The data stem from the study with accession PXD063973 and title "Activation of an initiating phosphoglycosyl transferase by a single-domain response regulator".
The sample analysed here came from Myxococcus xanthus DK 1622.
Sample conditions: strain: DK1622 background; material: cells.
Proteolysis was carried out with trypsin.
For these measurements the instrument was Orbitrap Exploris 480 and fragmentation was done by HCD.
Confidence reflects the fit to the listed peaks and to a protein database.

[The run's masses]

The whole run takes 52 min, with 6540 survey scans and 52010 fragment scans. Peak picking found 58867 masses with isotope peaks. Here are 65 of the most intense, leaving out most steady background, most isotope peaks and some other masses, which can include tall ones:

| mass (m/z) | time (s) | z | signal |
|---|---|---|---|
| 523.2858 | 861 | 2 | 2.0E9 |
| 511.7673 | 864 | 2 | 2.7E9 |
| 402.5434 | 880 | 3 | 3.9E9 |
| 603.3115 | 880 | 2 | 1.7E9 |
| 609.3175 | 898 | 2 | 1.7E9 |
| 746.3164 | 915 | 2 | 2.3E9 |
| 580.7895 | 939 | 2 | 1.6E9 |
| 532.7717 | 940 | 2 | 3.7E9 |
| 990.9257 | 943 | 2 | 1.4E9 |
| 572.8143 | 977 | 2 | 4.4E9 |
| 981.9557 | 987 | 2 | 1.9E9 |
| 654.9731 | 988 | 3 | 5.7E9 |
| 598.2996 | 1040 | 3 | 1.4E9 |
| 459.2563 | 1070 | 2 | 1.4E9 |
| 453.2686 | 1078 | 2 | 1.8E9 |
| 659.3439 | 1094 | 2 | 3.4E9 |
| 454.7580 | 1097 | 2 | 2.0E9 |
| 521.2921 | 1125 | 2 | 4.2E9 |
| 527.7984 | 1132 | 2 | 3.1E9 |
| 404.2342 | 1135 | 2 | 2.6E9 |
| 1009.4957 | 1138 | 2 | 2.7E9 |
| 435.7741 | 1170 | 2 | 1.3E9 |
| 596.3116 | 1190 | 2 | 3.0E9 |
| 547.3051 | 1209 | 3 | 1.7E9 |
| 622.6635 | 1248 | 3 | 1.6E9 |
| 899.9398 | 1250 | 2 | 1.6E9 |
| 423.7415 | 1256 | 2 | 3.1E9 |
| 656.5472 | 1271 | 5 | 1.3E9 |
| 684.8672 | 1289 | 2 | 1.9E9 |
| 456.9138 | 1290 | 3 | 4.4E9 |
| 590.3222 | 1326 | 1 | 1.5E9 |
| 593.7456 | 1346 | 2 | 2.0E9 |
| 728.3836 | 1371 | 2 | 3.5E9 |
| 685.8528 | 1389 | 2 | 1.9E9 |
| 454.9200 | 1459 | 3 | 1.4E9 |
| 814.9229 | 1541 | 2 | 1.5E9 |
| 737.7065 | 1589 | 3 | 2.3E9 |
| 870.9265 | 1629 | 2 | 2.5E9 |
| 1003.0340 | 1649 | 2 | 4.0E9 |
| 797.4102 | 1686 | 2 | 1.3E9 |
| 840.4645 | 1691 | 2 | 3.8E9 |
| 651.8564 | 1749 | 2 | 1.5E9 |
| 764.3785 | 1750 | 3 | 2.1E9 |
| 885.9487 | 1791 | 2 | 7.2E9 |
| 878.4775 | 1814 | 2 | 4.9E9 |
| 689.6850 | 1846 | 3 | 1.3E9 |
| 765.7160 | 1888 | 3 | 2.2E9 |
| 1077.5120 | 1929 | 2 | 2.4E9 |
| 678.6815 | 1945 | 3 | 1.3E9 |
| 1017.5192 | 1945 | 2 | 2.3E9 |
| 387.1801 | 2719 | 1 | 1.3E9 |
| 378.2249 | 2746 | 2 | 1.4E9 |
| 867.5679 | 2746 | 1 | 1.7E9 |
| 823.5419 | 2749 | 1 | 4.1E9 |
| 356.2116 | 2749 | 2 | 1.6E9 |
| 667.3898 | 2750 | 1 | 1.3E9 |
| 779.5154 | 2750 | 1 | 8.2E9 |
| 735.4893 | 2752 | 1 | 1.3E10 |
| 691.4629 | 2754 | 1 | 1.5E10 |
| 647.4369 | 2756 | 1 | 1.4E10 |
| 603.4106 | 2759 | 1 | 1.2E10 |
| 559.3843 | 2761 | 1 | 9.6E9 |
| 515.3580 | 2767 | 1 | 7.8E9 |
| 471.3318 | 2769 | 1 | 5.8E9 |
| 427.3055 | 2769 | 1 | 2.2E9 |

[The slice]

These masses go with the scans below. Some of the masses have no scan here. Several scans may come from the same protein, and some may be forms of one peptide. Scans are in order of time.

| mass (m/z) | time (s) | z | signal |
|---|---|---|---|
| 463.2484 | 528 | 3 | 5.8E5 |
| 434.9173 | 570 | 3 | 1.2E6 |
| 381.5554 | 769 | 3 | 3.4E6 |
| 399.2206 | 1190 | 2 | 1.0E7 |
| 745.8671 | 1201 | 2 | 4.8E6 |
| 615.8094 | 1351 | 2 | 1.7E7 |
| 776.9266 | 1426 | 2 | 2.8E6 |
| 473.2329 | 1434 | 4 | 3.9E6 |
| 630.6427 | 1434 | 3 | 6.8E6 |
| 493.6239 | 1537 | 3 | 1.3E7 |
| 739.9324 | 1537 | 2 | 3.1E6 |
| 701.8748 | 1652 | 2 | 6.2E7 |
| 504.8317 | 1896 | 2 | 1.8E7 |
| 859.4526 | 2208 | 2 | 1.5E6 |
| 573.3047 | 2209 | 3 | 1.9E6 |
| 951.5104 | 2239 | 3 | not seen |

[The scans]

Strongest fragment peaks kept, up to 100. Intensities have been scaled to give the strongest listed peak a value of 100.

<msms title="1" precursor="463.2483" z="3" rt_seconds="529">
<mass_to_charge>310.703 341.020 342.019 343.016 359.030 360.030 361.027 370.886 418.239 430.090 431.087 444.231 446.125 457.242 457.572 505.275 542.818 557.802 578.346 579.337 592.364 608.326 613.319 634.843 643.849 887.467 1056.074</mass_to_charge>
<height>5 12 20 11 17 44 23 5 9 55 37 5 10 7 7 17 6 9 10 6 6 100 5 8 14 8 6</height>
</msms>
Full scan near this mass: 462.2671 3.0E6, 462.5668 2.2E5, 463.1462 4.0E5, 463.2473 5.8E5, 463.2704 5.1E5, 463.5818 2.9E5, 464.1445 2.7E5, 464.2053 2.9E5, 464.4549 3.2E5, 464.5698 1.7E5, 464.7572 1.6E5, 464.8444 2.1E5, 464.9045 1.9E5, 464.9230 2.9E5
Leading candidate: TATARPGEVSGSVR
Conf.: high
What each peak is:
mz,ion
418.239,y4
444.231,y9(2+)
457.242,prec-H2O(3+)
457.572,prec-NH3(3+)
505.275,y5
557.802,y11(2+)
608.326,y12(2+)
634.843,y13-H2O(2+)
643.849,y13(2+)
887.467,y9

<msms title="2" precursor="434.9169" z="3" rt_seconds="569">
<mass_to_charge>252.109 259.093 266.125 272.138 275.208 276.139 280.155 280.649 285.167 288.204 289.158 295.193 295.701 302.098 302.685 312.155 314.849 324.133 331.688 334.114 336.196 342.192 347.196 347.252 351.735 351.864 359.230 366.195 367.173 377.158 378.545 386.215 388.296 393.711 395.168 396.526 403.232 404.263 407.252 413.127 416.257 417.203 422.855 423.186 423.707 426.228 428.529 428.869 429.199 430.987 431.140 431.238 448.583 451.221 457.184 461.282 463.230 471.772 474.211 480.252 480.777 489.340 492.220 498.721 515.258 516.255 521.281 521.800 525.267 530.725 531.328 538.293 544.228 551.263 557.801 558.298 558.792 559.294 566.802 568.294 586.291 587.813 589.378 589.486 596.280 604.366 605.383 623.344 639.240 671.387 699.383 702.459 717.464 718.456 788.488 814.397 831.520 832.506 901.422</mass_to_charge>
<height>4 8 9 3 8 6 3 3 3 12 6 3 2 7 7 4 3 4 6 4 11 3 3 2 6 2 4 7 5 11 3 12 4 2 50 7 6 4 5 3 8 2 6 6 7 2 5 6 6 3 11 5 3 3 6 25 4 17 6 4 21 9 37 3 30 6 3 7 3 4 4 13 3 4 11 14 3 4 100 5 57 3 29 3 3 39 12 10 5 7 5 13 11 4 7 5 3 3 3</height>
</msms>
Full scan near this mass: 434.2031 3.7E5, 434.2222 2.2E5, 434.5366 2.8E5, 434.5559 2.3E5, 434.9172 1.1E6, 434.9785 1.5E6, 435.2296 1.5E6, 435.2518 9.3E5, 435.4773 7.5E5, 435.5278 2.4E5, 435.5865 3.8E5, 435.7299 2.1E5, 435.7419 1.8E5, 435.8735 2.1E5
Leading candidate: RQTEAIDTLKK
Conf.: very high
What each peak is:
mz,ion
275.208,y2
285.167,b2
302.685,y5(2+)
359.230,y6(2+)
386.215,b3
388.296,y3
429.199,internal EAID
489.340,y4
515.258,b4
558.298,a5
568.294,b5-H2O
586.291,b5
604.366,y5
671.387,a6
699.383,b6
788.488,y7
814.397,b7
Likely also present: AHGEPLGDEEIKGTKR (4+), giving b3 266.125, b4 395.168, y3 404.263, y4 461.282, b5 492.220, y5 589.378, y6 702.459

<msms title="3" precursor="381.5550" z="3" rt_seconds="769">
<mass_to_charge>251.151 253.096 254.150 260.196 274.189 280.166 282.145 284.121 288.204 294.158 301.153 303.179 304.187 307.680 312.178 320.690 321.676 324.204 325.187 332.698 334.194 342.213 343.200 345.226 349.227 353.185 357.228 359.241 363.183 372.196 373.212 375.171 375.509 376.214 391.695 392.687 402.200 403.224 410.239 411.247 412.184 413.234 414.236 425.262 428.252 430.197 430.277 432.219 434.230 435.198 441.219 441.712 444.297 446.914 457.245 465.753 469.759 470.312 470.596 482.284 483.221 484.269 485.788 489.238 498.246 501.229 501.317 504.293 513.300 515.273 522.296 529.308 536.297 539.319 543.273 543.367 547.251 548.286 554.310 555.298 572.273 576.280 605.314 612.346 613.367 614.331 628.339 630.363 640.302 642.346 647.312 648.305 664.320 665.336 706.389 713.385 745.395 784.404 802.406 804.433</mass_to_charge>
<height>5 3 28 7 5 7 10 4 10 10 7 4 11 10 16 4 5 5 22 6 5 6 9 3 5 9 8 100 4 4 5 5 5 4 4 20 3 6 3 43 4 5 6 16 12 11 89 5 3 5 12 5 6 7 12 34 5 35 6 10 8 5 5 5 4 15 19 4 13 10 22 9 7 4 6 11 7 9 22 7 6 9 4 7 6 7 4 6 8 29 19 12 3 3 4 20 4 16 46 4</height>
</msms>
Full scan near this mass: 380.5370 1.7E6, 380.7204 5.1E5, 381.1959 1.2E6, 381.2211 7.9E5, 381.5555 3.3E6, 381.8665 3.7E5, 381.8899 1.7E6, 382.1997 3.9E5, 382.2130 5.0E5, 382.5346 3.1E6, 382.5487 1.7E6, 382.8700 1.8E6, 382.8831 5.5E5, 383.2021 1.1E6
Leading candidate: VLKGDEAALAR
Conf.: very high
What each peak is:
mz,ion
301.153,internal KGD
321.676,b6(2+)
342.213,y3-NH3
359.241,y3
414.236,internal LKGD
430.197,internal KGDE
430.277,y4
457.245,y9-NH3(2+)
465.753,y9(2+)
501.317,y5
513.300,b5
522.296,y10(2+)
612.346,y6-H2O
630.363,y6
642.346,b6
713.385,b7
745.395,y7
784.404,y8-H2O
802.406,y8

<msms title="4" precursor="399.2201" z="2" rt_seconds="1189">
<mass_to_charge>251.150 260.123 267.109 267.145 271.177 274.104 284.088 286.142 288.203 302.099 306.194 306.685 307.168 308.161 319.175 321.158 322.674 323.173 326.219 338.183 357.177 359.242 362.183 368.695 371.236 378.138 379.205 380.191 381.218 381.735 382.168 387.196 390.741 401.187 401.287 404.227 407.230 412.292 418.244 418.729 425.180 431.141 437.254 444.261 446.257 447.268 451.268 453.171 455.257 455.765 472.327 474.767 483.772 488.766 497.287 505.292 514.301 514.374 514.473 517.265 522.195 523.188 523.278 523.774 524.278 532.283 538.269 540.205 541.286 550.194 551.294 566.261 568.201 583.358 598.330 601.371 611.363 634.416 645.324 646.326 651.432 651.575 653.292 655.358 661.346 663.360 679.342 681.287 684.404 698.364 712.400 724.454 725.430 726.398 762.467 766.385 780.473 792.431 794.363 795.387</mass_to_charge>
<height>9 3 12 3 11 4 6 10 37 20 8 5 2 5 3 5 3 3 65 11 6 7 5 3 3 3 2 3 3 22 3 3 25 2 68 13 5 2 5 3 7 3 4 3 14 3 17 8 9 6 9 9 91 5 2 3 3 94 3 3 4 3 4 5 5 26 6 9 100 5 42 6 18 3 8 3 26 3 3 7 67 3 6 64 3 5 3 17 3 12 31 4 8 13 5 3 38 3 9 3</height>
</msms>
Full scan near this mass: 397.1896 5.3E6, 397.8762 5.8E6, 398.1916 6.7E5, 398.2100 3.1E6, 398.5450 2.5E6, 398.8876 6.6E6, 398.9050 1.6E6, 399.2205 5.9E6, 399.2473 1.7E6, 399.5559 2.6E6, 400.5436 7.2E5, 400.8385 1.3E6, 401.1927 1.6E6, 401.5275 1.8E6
Leading candidate: AAGFLYR
Conf.: high
What each peak is:
mz,ion
321.158,y2-NH3
338.183,y2
451.268,y3
655.358,y5
726.398,y6
Likely also present: LDGEEHLILR (3+), giving b3 286.142, y2 288.203, y3 401.287, y4 514.374, y5 651.432, b6 681.287, y6 780.473

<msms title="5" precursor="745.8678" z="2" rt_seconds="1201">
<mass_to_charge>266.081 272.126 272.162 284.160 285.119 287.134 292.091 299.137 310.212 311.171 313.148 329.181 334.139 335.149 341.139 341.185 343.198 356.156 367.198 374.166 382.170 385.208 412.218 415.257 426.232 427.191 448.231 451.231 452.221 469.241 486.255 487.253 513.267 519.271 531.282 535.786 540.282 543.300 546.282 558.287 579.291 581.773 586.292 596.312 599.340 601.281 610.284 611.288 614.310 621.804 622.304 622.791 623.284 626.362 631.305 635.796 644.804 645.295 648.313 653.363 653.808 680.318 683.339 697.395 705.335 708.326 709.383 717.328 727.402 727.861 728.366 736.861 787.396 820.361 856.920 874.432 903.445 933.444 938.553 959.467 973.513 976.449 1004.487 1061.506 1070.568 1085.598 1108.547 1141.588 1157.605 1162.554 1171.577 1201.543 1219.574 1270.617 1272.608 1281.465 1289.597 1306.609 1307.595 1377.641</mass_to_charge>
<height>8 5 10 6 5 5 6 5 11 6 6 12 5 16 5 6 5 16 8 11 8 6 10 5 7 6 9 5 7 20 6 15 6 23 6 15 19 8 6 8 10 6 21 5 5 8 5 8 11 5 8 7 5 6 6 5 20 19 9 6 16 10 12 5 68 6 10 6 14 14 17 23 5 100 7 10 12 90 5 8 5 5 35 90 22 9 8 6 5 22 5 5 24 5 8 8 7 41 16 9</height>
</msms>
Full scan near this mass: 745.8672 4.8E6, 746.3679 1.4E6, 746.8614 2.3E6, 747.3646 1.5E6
Leading candidate: FADSPVNDNSGLVR
Conf.: high
What each peak is:
mz,ion
334.139,b3
487.253,y9(2+)
535.786,y10(2+)
579.291,y11(2+)
736.861,prec-H2O(2+)
874.432,y8
973.513,y9
1070.568,y10
1157.605,y11
1272.608,y12

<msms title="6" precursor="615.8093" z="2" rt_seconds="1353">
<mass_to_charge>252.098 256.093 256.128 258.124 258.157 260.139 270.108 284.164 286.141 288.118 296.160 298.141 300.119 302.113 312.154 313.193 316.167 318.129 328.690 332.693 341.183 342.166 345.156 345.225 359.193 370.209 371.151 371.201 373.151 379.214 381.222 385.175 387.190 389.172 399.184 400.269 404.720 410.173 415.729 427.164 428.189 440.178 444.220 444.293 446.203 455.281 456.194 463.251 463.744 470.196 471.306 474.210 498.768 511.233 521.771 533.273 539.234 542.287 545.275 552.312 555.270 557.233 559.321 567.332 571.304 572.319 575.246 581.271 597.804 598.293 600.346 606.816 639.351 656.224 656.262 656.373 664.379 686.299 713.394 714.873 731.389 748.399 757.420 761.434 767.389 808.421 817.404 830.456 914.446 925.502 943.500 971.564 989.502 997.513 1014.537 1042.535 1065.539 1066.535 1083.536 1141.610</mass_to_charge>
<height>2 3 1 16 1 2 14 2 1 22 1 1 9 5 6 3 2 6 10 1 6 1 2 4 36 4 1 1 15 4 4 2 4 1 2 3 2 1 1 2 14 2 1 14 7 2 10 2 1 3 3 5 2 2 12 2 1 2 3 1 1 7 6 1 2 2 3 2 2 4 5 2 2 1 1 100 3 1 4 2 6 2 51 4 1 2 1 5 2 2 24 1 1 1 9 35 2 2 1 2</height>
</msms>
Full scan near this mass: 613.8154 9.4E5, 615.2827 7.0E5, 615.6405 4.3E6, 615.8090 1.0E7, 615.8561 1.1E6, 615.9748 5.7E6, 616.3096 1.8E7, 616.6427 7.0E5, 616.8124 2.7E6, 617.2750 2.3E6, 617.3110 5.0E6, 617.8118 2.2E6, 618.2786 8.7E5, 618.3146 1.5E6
Leading candidate: ESAWTPDVVAR
Conf.: very high
What each peak is:
mz,ion
258.124,internal AW
270.108,b3-H2O
288.118,b3
312.154,internal PDV
328.690,y6(2+)
345.156,internal SAW
345.225,y3
370.209,y7-H2O(2+)
379.214,y7(2+)
444.293,y4
446.203,internal SAWT
463.251,y8-H2O(2+)
463.744,y8-NH3(2+)
498.768,y9-H2O(2+)
557.233,b5-H2O
559.321,y5
575.246,b5
639.351,y6-NH3
656.373,y6
757.420,y7
943.500,y8
997.513,y9-NH3
1014.537,y9

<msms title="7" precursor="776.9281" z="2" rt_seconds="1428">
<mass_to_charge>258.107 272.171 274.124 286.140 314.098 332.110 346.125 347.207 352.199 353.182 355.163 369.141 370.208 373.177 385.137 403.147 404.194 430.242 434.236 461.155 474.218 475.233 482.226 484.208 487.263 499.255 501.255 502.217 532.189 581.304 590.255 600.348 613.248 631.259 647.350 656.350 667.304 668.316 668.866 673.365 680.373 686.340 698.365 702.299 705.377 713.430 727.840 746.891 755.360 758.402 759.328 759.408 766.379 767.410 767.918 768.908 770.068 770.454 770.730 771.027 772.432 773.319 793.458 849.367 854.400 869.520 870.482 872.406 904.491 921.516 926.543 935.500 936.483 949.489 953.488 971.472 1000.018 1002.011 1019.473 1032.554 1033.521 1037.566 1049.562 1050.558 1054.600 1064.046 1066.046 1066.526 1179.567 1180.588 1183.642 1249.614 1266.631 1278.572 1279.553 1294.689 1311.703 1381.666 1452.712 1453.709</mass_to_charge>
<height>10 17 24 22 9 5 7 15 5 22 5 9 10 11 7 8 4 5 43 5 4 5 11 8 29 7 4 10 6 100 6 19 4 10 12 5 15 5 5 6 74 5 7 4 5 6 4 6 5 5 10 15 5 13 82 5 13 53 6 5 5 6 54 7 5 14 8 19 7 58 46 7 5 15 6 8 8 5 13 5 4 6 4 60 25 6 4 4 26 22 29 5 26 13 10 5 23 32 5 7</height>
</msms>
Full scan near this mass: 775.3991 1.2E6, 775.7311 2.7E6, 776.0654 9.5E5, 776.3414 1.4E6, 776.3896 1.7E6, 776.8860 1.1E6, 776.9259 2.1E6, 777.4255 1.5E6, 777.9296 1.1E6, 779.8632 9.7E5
Leading candidate: QLQEQGVGLLGGTPR
Conf.: very high
What each peak is:
mz,ion
272.171,y2
352.199,b3-H2O
353.182,b3-NH3
370.208,b3
430.242,y4
482.226,b4-NH3
487.263,y5
499.255,b4
600.348,y6
647.350,y13-H2O(2+)
656.350,y13(2+)
667.304,b6-NH3
713.430,y7
766.379,b7-NH3
767.918,prec-H2O(2+)
770.454,y8
869.520,y9
926.543,y10
935.500,b9-H2O
936.483,b9-NH3
1037.566,y11-NH3
1049.562,b10-NH3
1054.600,y11
1183.642,y12
1311.703,y13
Likely also present: VADSEEQLVFSTAR (2+), giving b3 286.140, y3 347.207, y4 434.236, b5 502.217, y5 581.304, b6 631.259, y6 680.373, y7 793.458, y8 921.516, b9 971.472, y9 1050.558, y11 1266.631, y12 1381.666

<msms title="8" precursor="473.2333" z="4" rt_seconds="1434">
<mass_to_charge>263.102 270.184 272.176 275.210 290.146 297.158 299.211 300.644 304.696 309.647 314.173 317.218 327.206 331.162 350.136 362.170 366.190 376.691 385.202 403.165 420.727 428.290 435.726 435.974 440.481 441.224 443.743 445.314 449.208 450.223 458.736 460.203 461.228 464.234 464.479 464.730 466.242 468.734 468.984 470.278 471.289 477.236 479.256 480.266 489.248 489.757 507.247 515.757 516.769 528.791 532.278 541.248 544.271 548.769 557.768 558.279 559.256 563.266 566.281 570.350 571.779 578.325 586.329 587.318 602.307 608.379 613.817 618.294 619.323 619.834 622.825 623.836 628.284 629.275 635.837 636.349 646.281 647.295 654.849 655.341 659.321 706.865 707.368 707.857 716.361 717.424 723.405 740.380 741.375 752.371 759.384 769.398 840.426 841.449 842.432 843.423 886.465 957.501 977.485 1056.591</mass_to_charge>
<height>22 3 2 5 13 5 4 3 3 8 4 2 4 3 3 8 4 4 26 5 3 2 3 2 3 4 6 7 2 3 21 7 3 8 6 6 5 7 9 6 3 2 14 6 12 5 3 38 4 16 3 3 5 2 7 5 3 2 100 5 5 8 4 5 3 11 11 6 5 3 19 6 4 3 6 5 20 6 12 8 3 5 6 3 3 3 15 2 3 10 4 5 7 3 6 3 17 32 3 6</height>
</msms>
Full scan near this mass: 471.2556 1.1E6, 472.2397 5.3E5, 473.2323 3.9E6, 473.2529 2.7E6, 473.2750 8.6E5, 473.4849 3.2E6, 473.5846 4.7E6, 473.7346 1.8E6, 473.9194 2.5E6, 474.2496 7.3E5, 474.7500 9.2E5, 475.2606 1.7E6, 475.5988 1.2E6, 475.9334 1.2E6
Leading candidate: DKSEWLTNFPRPEDR
Conf.: very high
What each peak is:
mz,ion
290.146,y2
331.162,b3
376.691,y6-NH3(2+)
385.202,y6(2+)
403.165,internal SEW
450.223,y7-NH3(2+)
458.736,y7(2+)
460.203,b4
468.734,prec-H2O(4+)
468.984,prec-H2O(4+) iso1
507.247,y8-NH3(2+)
515.757,y8(2+)
557.768,y9-NH3(2+)
566.281,y9(2+)
613.817,y10-H2O(2+)
622.825,y10(2+)
646.281,b5
752.371,y6-NH3
769.398,y6
Likely also present: FDVVAYDYGLKK (3+), giving b2 263.102, y2 275.210, b3 362.170, y4 445.314, b5 532.278, y5 608.379, y6 723.405, y7 886.465, y8 957.501

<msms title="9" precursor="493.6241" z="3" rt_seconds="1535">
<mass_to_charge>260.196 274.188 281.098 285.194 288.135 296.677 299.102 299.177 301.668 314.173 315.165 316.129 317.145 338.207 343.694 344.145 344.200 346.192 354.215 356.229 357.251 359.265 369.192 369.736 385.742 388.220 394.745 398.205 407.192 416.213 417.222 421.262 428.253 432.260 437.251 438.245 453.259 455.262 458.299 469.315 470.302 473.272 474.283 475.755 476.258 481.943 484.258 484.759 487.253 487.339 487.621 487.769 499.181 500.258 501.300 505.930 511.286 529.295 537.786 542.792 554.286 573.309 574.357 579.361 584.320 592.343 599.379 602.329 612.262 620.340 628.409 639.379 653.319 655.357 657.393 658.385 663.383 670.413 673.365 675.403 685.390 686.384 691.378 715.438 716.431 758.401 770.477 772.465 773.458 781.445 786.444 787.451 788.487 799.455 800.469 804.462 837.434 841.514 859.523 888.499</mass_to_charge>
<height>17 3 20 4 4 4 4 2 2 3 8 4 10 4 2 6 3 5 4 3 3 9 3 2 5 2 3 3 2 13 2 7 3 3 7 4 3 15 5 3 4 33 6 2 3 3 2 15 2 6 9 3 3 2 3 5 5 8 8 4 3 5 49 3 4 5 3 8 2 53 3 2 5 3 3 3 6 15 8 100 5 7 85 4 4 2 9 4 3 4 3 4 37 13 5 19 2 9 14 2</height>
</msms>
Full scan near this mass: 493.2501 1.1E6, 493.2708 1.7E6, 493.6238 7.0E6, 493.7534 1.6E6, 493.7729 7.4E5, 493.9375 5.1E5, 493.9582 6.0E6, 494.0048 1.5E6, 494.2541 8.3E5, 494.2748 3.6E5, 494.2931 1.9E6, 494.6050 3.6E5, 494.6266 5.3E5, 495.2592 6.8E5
Leading candidate: KGVSTFALTSQVLK
Conf.: very high
What each peak is:
mz,ion
260.196,y2
285.194,b3
301.668,b6-H2O(2+)
315.165,internal SQV
317.145,internal TSQ
338.207,y6(2+)
346.192,b7(2+)
354.215,b4-H2O
359.265,y3
385.742,y7-H2O(2+)
394.745,y7(2+)
407.192,internal STFA
416.213,internal TSQV
421.262,y8-H2O(2+)
428.253,internal SQVL
453.259,b9(2+)
455.262,b5-H2O
469.315,y4-H2O
470.302,y4-NH3
473.272,b5
487.621,prec-H2O(3+)
487.769,b10-H2O(2+)
574.357,y5
592.343,a6
602.329,b6-H2O
620.340,b6
657.393,y6-H2O
658.385,y6-NH3
663.383,a7
673.365,b7-H2O
675.403,y6
691.378,b7
770.477,y7-H2O
786.444,b8-H2O
788.487,y7
804.462,b8
841.514,y8-H2O
859.523,y8

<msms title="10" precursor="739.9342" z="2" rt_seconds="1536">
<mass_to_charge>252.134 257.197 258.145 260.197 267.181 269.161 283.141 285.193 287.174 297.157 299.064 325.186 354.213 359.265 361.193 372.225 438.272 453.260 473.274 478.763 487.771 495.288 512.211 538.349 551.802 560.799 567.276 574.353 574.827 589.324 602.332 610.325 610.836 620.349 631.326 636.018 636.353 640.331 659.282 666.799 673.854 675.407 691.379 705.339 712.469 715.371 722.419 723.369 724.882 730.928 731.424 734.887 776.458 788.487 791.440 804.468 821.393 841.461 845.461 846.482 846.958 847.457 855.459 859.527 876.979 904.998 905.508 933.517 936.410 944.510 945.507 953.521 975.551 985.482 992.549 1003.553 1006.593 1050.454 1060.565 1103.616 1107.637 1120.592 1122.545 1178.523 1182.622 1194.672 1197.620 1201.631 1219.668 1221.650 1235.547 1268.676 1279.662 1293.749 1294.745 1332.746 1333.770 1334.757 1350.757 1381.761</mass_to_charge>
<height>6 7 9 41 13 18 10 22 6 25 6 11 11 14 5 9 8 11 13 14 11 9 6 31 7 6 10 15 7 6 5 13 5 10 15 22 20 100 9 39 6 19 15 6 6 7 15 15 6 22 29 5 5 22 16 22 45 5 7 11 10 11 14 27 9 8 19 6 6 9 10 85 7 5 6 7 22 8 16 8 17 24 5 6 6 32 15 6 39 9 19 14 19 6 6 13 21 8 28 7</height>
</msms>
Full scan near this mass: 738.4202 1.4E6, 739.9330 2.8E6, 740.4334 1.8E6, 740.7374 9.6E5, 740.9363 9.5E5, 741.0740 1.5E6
Same neutral mass as scan 9, in a different charge state and at about the same time. Shared peaks include scan 9's b8, b9(2+), y2, y3, y5, y6, y7 and y8.
Leading candidate: KGVSTFALTSQVLK
Conf.: very high
What each peak is:
mz,ion
257.197,a3
260.197,y2
267.181,b3-H2O
285.193,b3
354.213,b4-H2O
359.265,y3
372.225,b4
453.260,b9(2+)
473.274,b5
487.771,b10-H2O(2+)
495.288,y9-NH3(2+)
551.802,b11-H2O(2+)
560.799,b11(2+)
574.353,y5
589.324,y11-NH3(2+)
602.332,b6-H2O
620.349,b6
675.407,y6
691.379,b7
730.928,prec-H2O(2+)
731.424,prec-NH3(2+)
788.487,y7
804.468,b8
859.527,y8
905.508,b9
992.549,b10
1006.593,y9
1107.637,y10
1120.592,b11
1194.672,y11
1219.668,b12
1293.749,y12
1294.745,y12 iso1
1332.746,b13
1350.757,y13

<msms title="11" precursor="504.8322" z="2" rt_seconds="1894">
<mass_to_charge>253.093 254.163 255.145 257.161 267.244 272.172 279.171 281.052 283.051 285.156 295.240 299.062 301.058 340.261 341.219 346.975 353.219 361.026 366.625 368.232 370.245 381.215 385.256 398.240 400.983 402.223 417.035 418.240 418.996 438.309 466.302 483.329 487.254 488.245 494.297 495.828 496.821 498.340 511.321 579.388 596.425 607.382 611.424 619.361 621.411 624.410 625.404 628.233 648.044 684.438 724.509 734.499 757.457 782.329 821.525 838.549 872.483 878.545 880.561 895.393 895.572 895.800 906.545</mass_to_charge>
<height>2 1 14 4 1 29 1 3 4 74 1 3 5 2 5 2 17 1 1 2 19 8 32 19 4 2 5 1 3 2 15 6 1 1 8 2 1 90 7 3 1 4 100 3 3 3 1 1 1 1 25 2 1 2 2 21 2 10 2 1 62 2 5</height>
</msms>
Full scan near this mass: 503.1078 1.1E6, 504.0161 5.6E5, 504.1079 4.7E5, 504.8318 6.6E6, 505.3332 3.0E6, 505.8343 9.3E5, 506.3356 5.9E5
Leading candidate: IGNLLLLPR
Conf.: very high
What each peak is:
mz,ion
254.163,y2-H2O
255.145,y2-NH3
257.161,a3
272.172,y2
285.156,b3
340.261,internal LLL
341.219,internal NLL
368.232,y3-NH3
370.245,a4
381.215,b4-NH3
385.256,y3
398.240,b4
483.329,a5
494.297,b5-NH3
495.828,prec-H2O(2+)
498.340,y4
511.321,b5
607.382,b6-NH3
611.424,y5
624.410,b6
724.509,y6
821.525,y7-NH3
838.549,y7
878.545,y8-NH3
895.572,y8

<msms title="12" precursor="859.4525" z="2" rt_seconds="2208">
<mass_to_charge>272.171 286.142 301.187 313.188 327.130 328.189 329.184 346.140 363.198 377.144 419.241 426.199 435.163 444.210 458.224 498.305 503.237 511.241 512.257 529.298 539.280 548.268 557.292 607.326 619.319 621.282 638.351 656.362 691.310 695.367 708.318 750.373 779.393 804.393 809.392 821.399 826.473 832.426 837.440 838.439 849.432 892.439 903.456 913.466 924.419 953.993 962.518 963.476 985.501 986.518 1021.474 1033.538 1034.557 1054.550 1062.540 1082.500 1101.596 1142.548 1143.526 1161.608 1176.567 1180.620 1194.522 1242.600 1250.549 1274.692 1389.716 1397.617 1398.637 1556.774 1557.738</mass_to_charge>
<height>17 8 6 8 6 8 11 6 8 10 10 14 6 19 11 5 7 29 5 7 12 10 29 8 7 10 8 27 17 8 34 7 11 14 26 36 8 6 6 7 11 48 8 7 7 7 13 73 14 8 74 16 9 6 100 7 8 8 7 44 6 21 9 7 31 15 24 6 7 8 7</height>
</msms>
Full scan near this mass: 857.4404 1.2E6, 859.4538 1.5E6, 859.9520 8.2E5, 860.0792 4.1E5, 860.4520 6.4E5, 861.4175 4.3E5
Leading candidate: SAAVDLVVAAISEESTR
Conf.: very high
What each peak is:
mz,ion
286.142,internal AVD
301.187,a4
328.189,internal VDL
329.184,b4
363.198,y3
426.199,b5-H2O
444.210,b5
529.298,a6
539.280,b6-H2O
557.292,b6
621.282,y5
638.351,b7-H2O
656.362,b7
695.367,y13(2+)
708.318,y6
821.399,y7
826.473,b9
892.439,y8
963.476,y9
1062.540,y10
1161.608,y11
1274.692,y12
1389.716,y13
Likely also present: LVMAPEHAIAFFGGDPDNFEFPR (3+), giving y2 272.171, y3 419.241, y6 809.392, b8 849.432, y7 924.419, b9 962.518, y8 1021.474, b11 1180.620, y11 1250.549, y12 1397.617

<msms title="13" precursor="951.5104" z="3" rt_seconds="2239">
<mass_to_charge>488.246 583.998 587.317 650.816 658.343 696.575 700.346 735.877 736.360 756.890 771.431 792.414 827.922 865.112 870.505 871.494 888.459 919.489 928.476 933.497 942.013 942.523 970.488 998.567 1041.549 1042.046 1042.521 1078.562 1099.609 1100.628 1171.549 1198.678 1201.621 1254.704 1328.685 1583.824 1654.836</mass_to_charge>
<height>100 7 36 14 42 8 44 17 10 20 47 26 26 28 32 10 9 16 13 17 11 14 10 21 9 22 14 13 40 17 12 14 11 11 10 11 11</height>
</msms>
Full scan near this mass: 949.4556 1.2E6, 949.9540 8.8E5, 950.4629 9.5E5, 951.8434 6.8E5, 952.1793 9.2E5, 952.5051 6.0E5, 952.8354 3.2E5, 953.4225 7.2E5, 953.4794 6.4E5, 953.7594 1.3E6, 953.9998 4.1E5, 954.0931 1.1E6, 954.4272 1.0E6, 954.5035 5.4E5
Leading candidate: AIASGAADTQREEVLAAVTQVLAVPSER
Conf.: very high
What each peak is:
mz,ion
488.246,y4
587.317,y5
650.816,b13(2+)
658.343,y6
700.346,b14(2+)
756.890,b15(2+)
771.431,y7
792.414,b16(2+)
827.922,b17(2+)
870.505,y8
998.567,y9
1041.549,b21(2+)
1042.521,b11
1099.609,y10
1171.549,b12
1198.678,y11
1583.824,b16
1654.836,b17

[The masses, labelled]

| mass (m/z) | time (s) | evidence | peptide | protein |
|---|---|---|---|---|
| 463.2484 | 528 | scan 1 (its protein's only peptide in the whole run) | TATARPGEVSGSVR | Transcriptional regulator, LysR family (Q1CVY8) (rests on one peptide) |
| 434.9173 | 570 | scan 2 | RQTEAIDTLKK | DUF262 domain-containing protein (Q1DEQ6) |
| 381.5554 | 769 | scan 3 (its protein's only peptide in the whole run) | VLKGDEAALAR | DUF488 domain-containing protein (Q1DBC1) (rests on one peptide) |
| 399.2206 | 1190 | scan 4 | AAGFLYR | N-acetyltransferase domain-containing protein (Q1D3Q4) |
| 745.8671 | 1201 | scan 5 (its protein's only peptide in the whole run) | FADSPVNDNSGLVR | Uncharacterized protein (Q1D1Q5) (rests on one peptide) |
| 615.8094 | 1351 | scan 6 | ESAWTPDVVAR | DUF262 domain-containing protein (Q1DEQ6) |
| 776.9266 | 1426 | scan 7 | QLQEQGVGLLGGTPR | Glycosyl transferase, group 2 family protein (Q1CXH2) |
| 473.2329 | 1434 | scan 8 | DKSEWLTNFPRPEDR | DUF262 domain-containing protein (Q1DEQ6) |
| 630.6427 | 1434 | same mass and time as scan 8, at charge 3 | DKSEWLTNFPRPEDR | DUF262 domain-containing protein (Q1DEQ6) |
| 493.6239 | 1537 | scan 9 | KGVSTFALTSQVLK | DUF262 domain-containing protein (Q1DEQ6) |
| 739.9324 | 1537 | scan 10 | KGVSTFALTSQVLK | DUF262 domain-containing protein (Q1DEQ6) |
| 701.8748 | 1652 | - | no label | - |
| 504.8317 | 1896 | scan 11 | IGNLLLLPR | DUF262 domain-containing protein (Q1DEQ6) |
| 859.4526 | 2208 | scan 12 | SAAVDLVVAAISEESTR | N-acetyltransferase domain-containing protein (Q1D3Q4) |
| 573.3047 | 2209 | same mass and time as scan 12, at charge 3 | SAAVDLVVAAISEESTR | N-acetyltransferase domain-containing protein (Q1D3Q4) |
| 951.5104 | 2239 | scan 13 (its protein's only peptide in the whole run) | AIASGAADTQREEVLAAVTQVLAVPSER | S-adenosylmethionine-dependent methyltransferase domain-containing protein (Q1DAR2) (rests on one peptide) |

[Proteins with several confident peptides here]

- Scans 2, 6, 8, 9, 10 and 11: 5 peptides of DUF262 domain-containing protein (MXAN_0599, Q1DEQ6). These scans cover residues 469-483, 489-497 and 520-555 of its 560 residues.
- Scans 4 and 12: 2 peptides of N-acetyltransferase domain-containing protein (MXAN_4551, Q1D3Q4). These scans cover residues 42-48 and 71-87 of its 126 residues.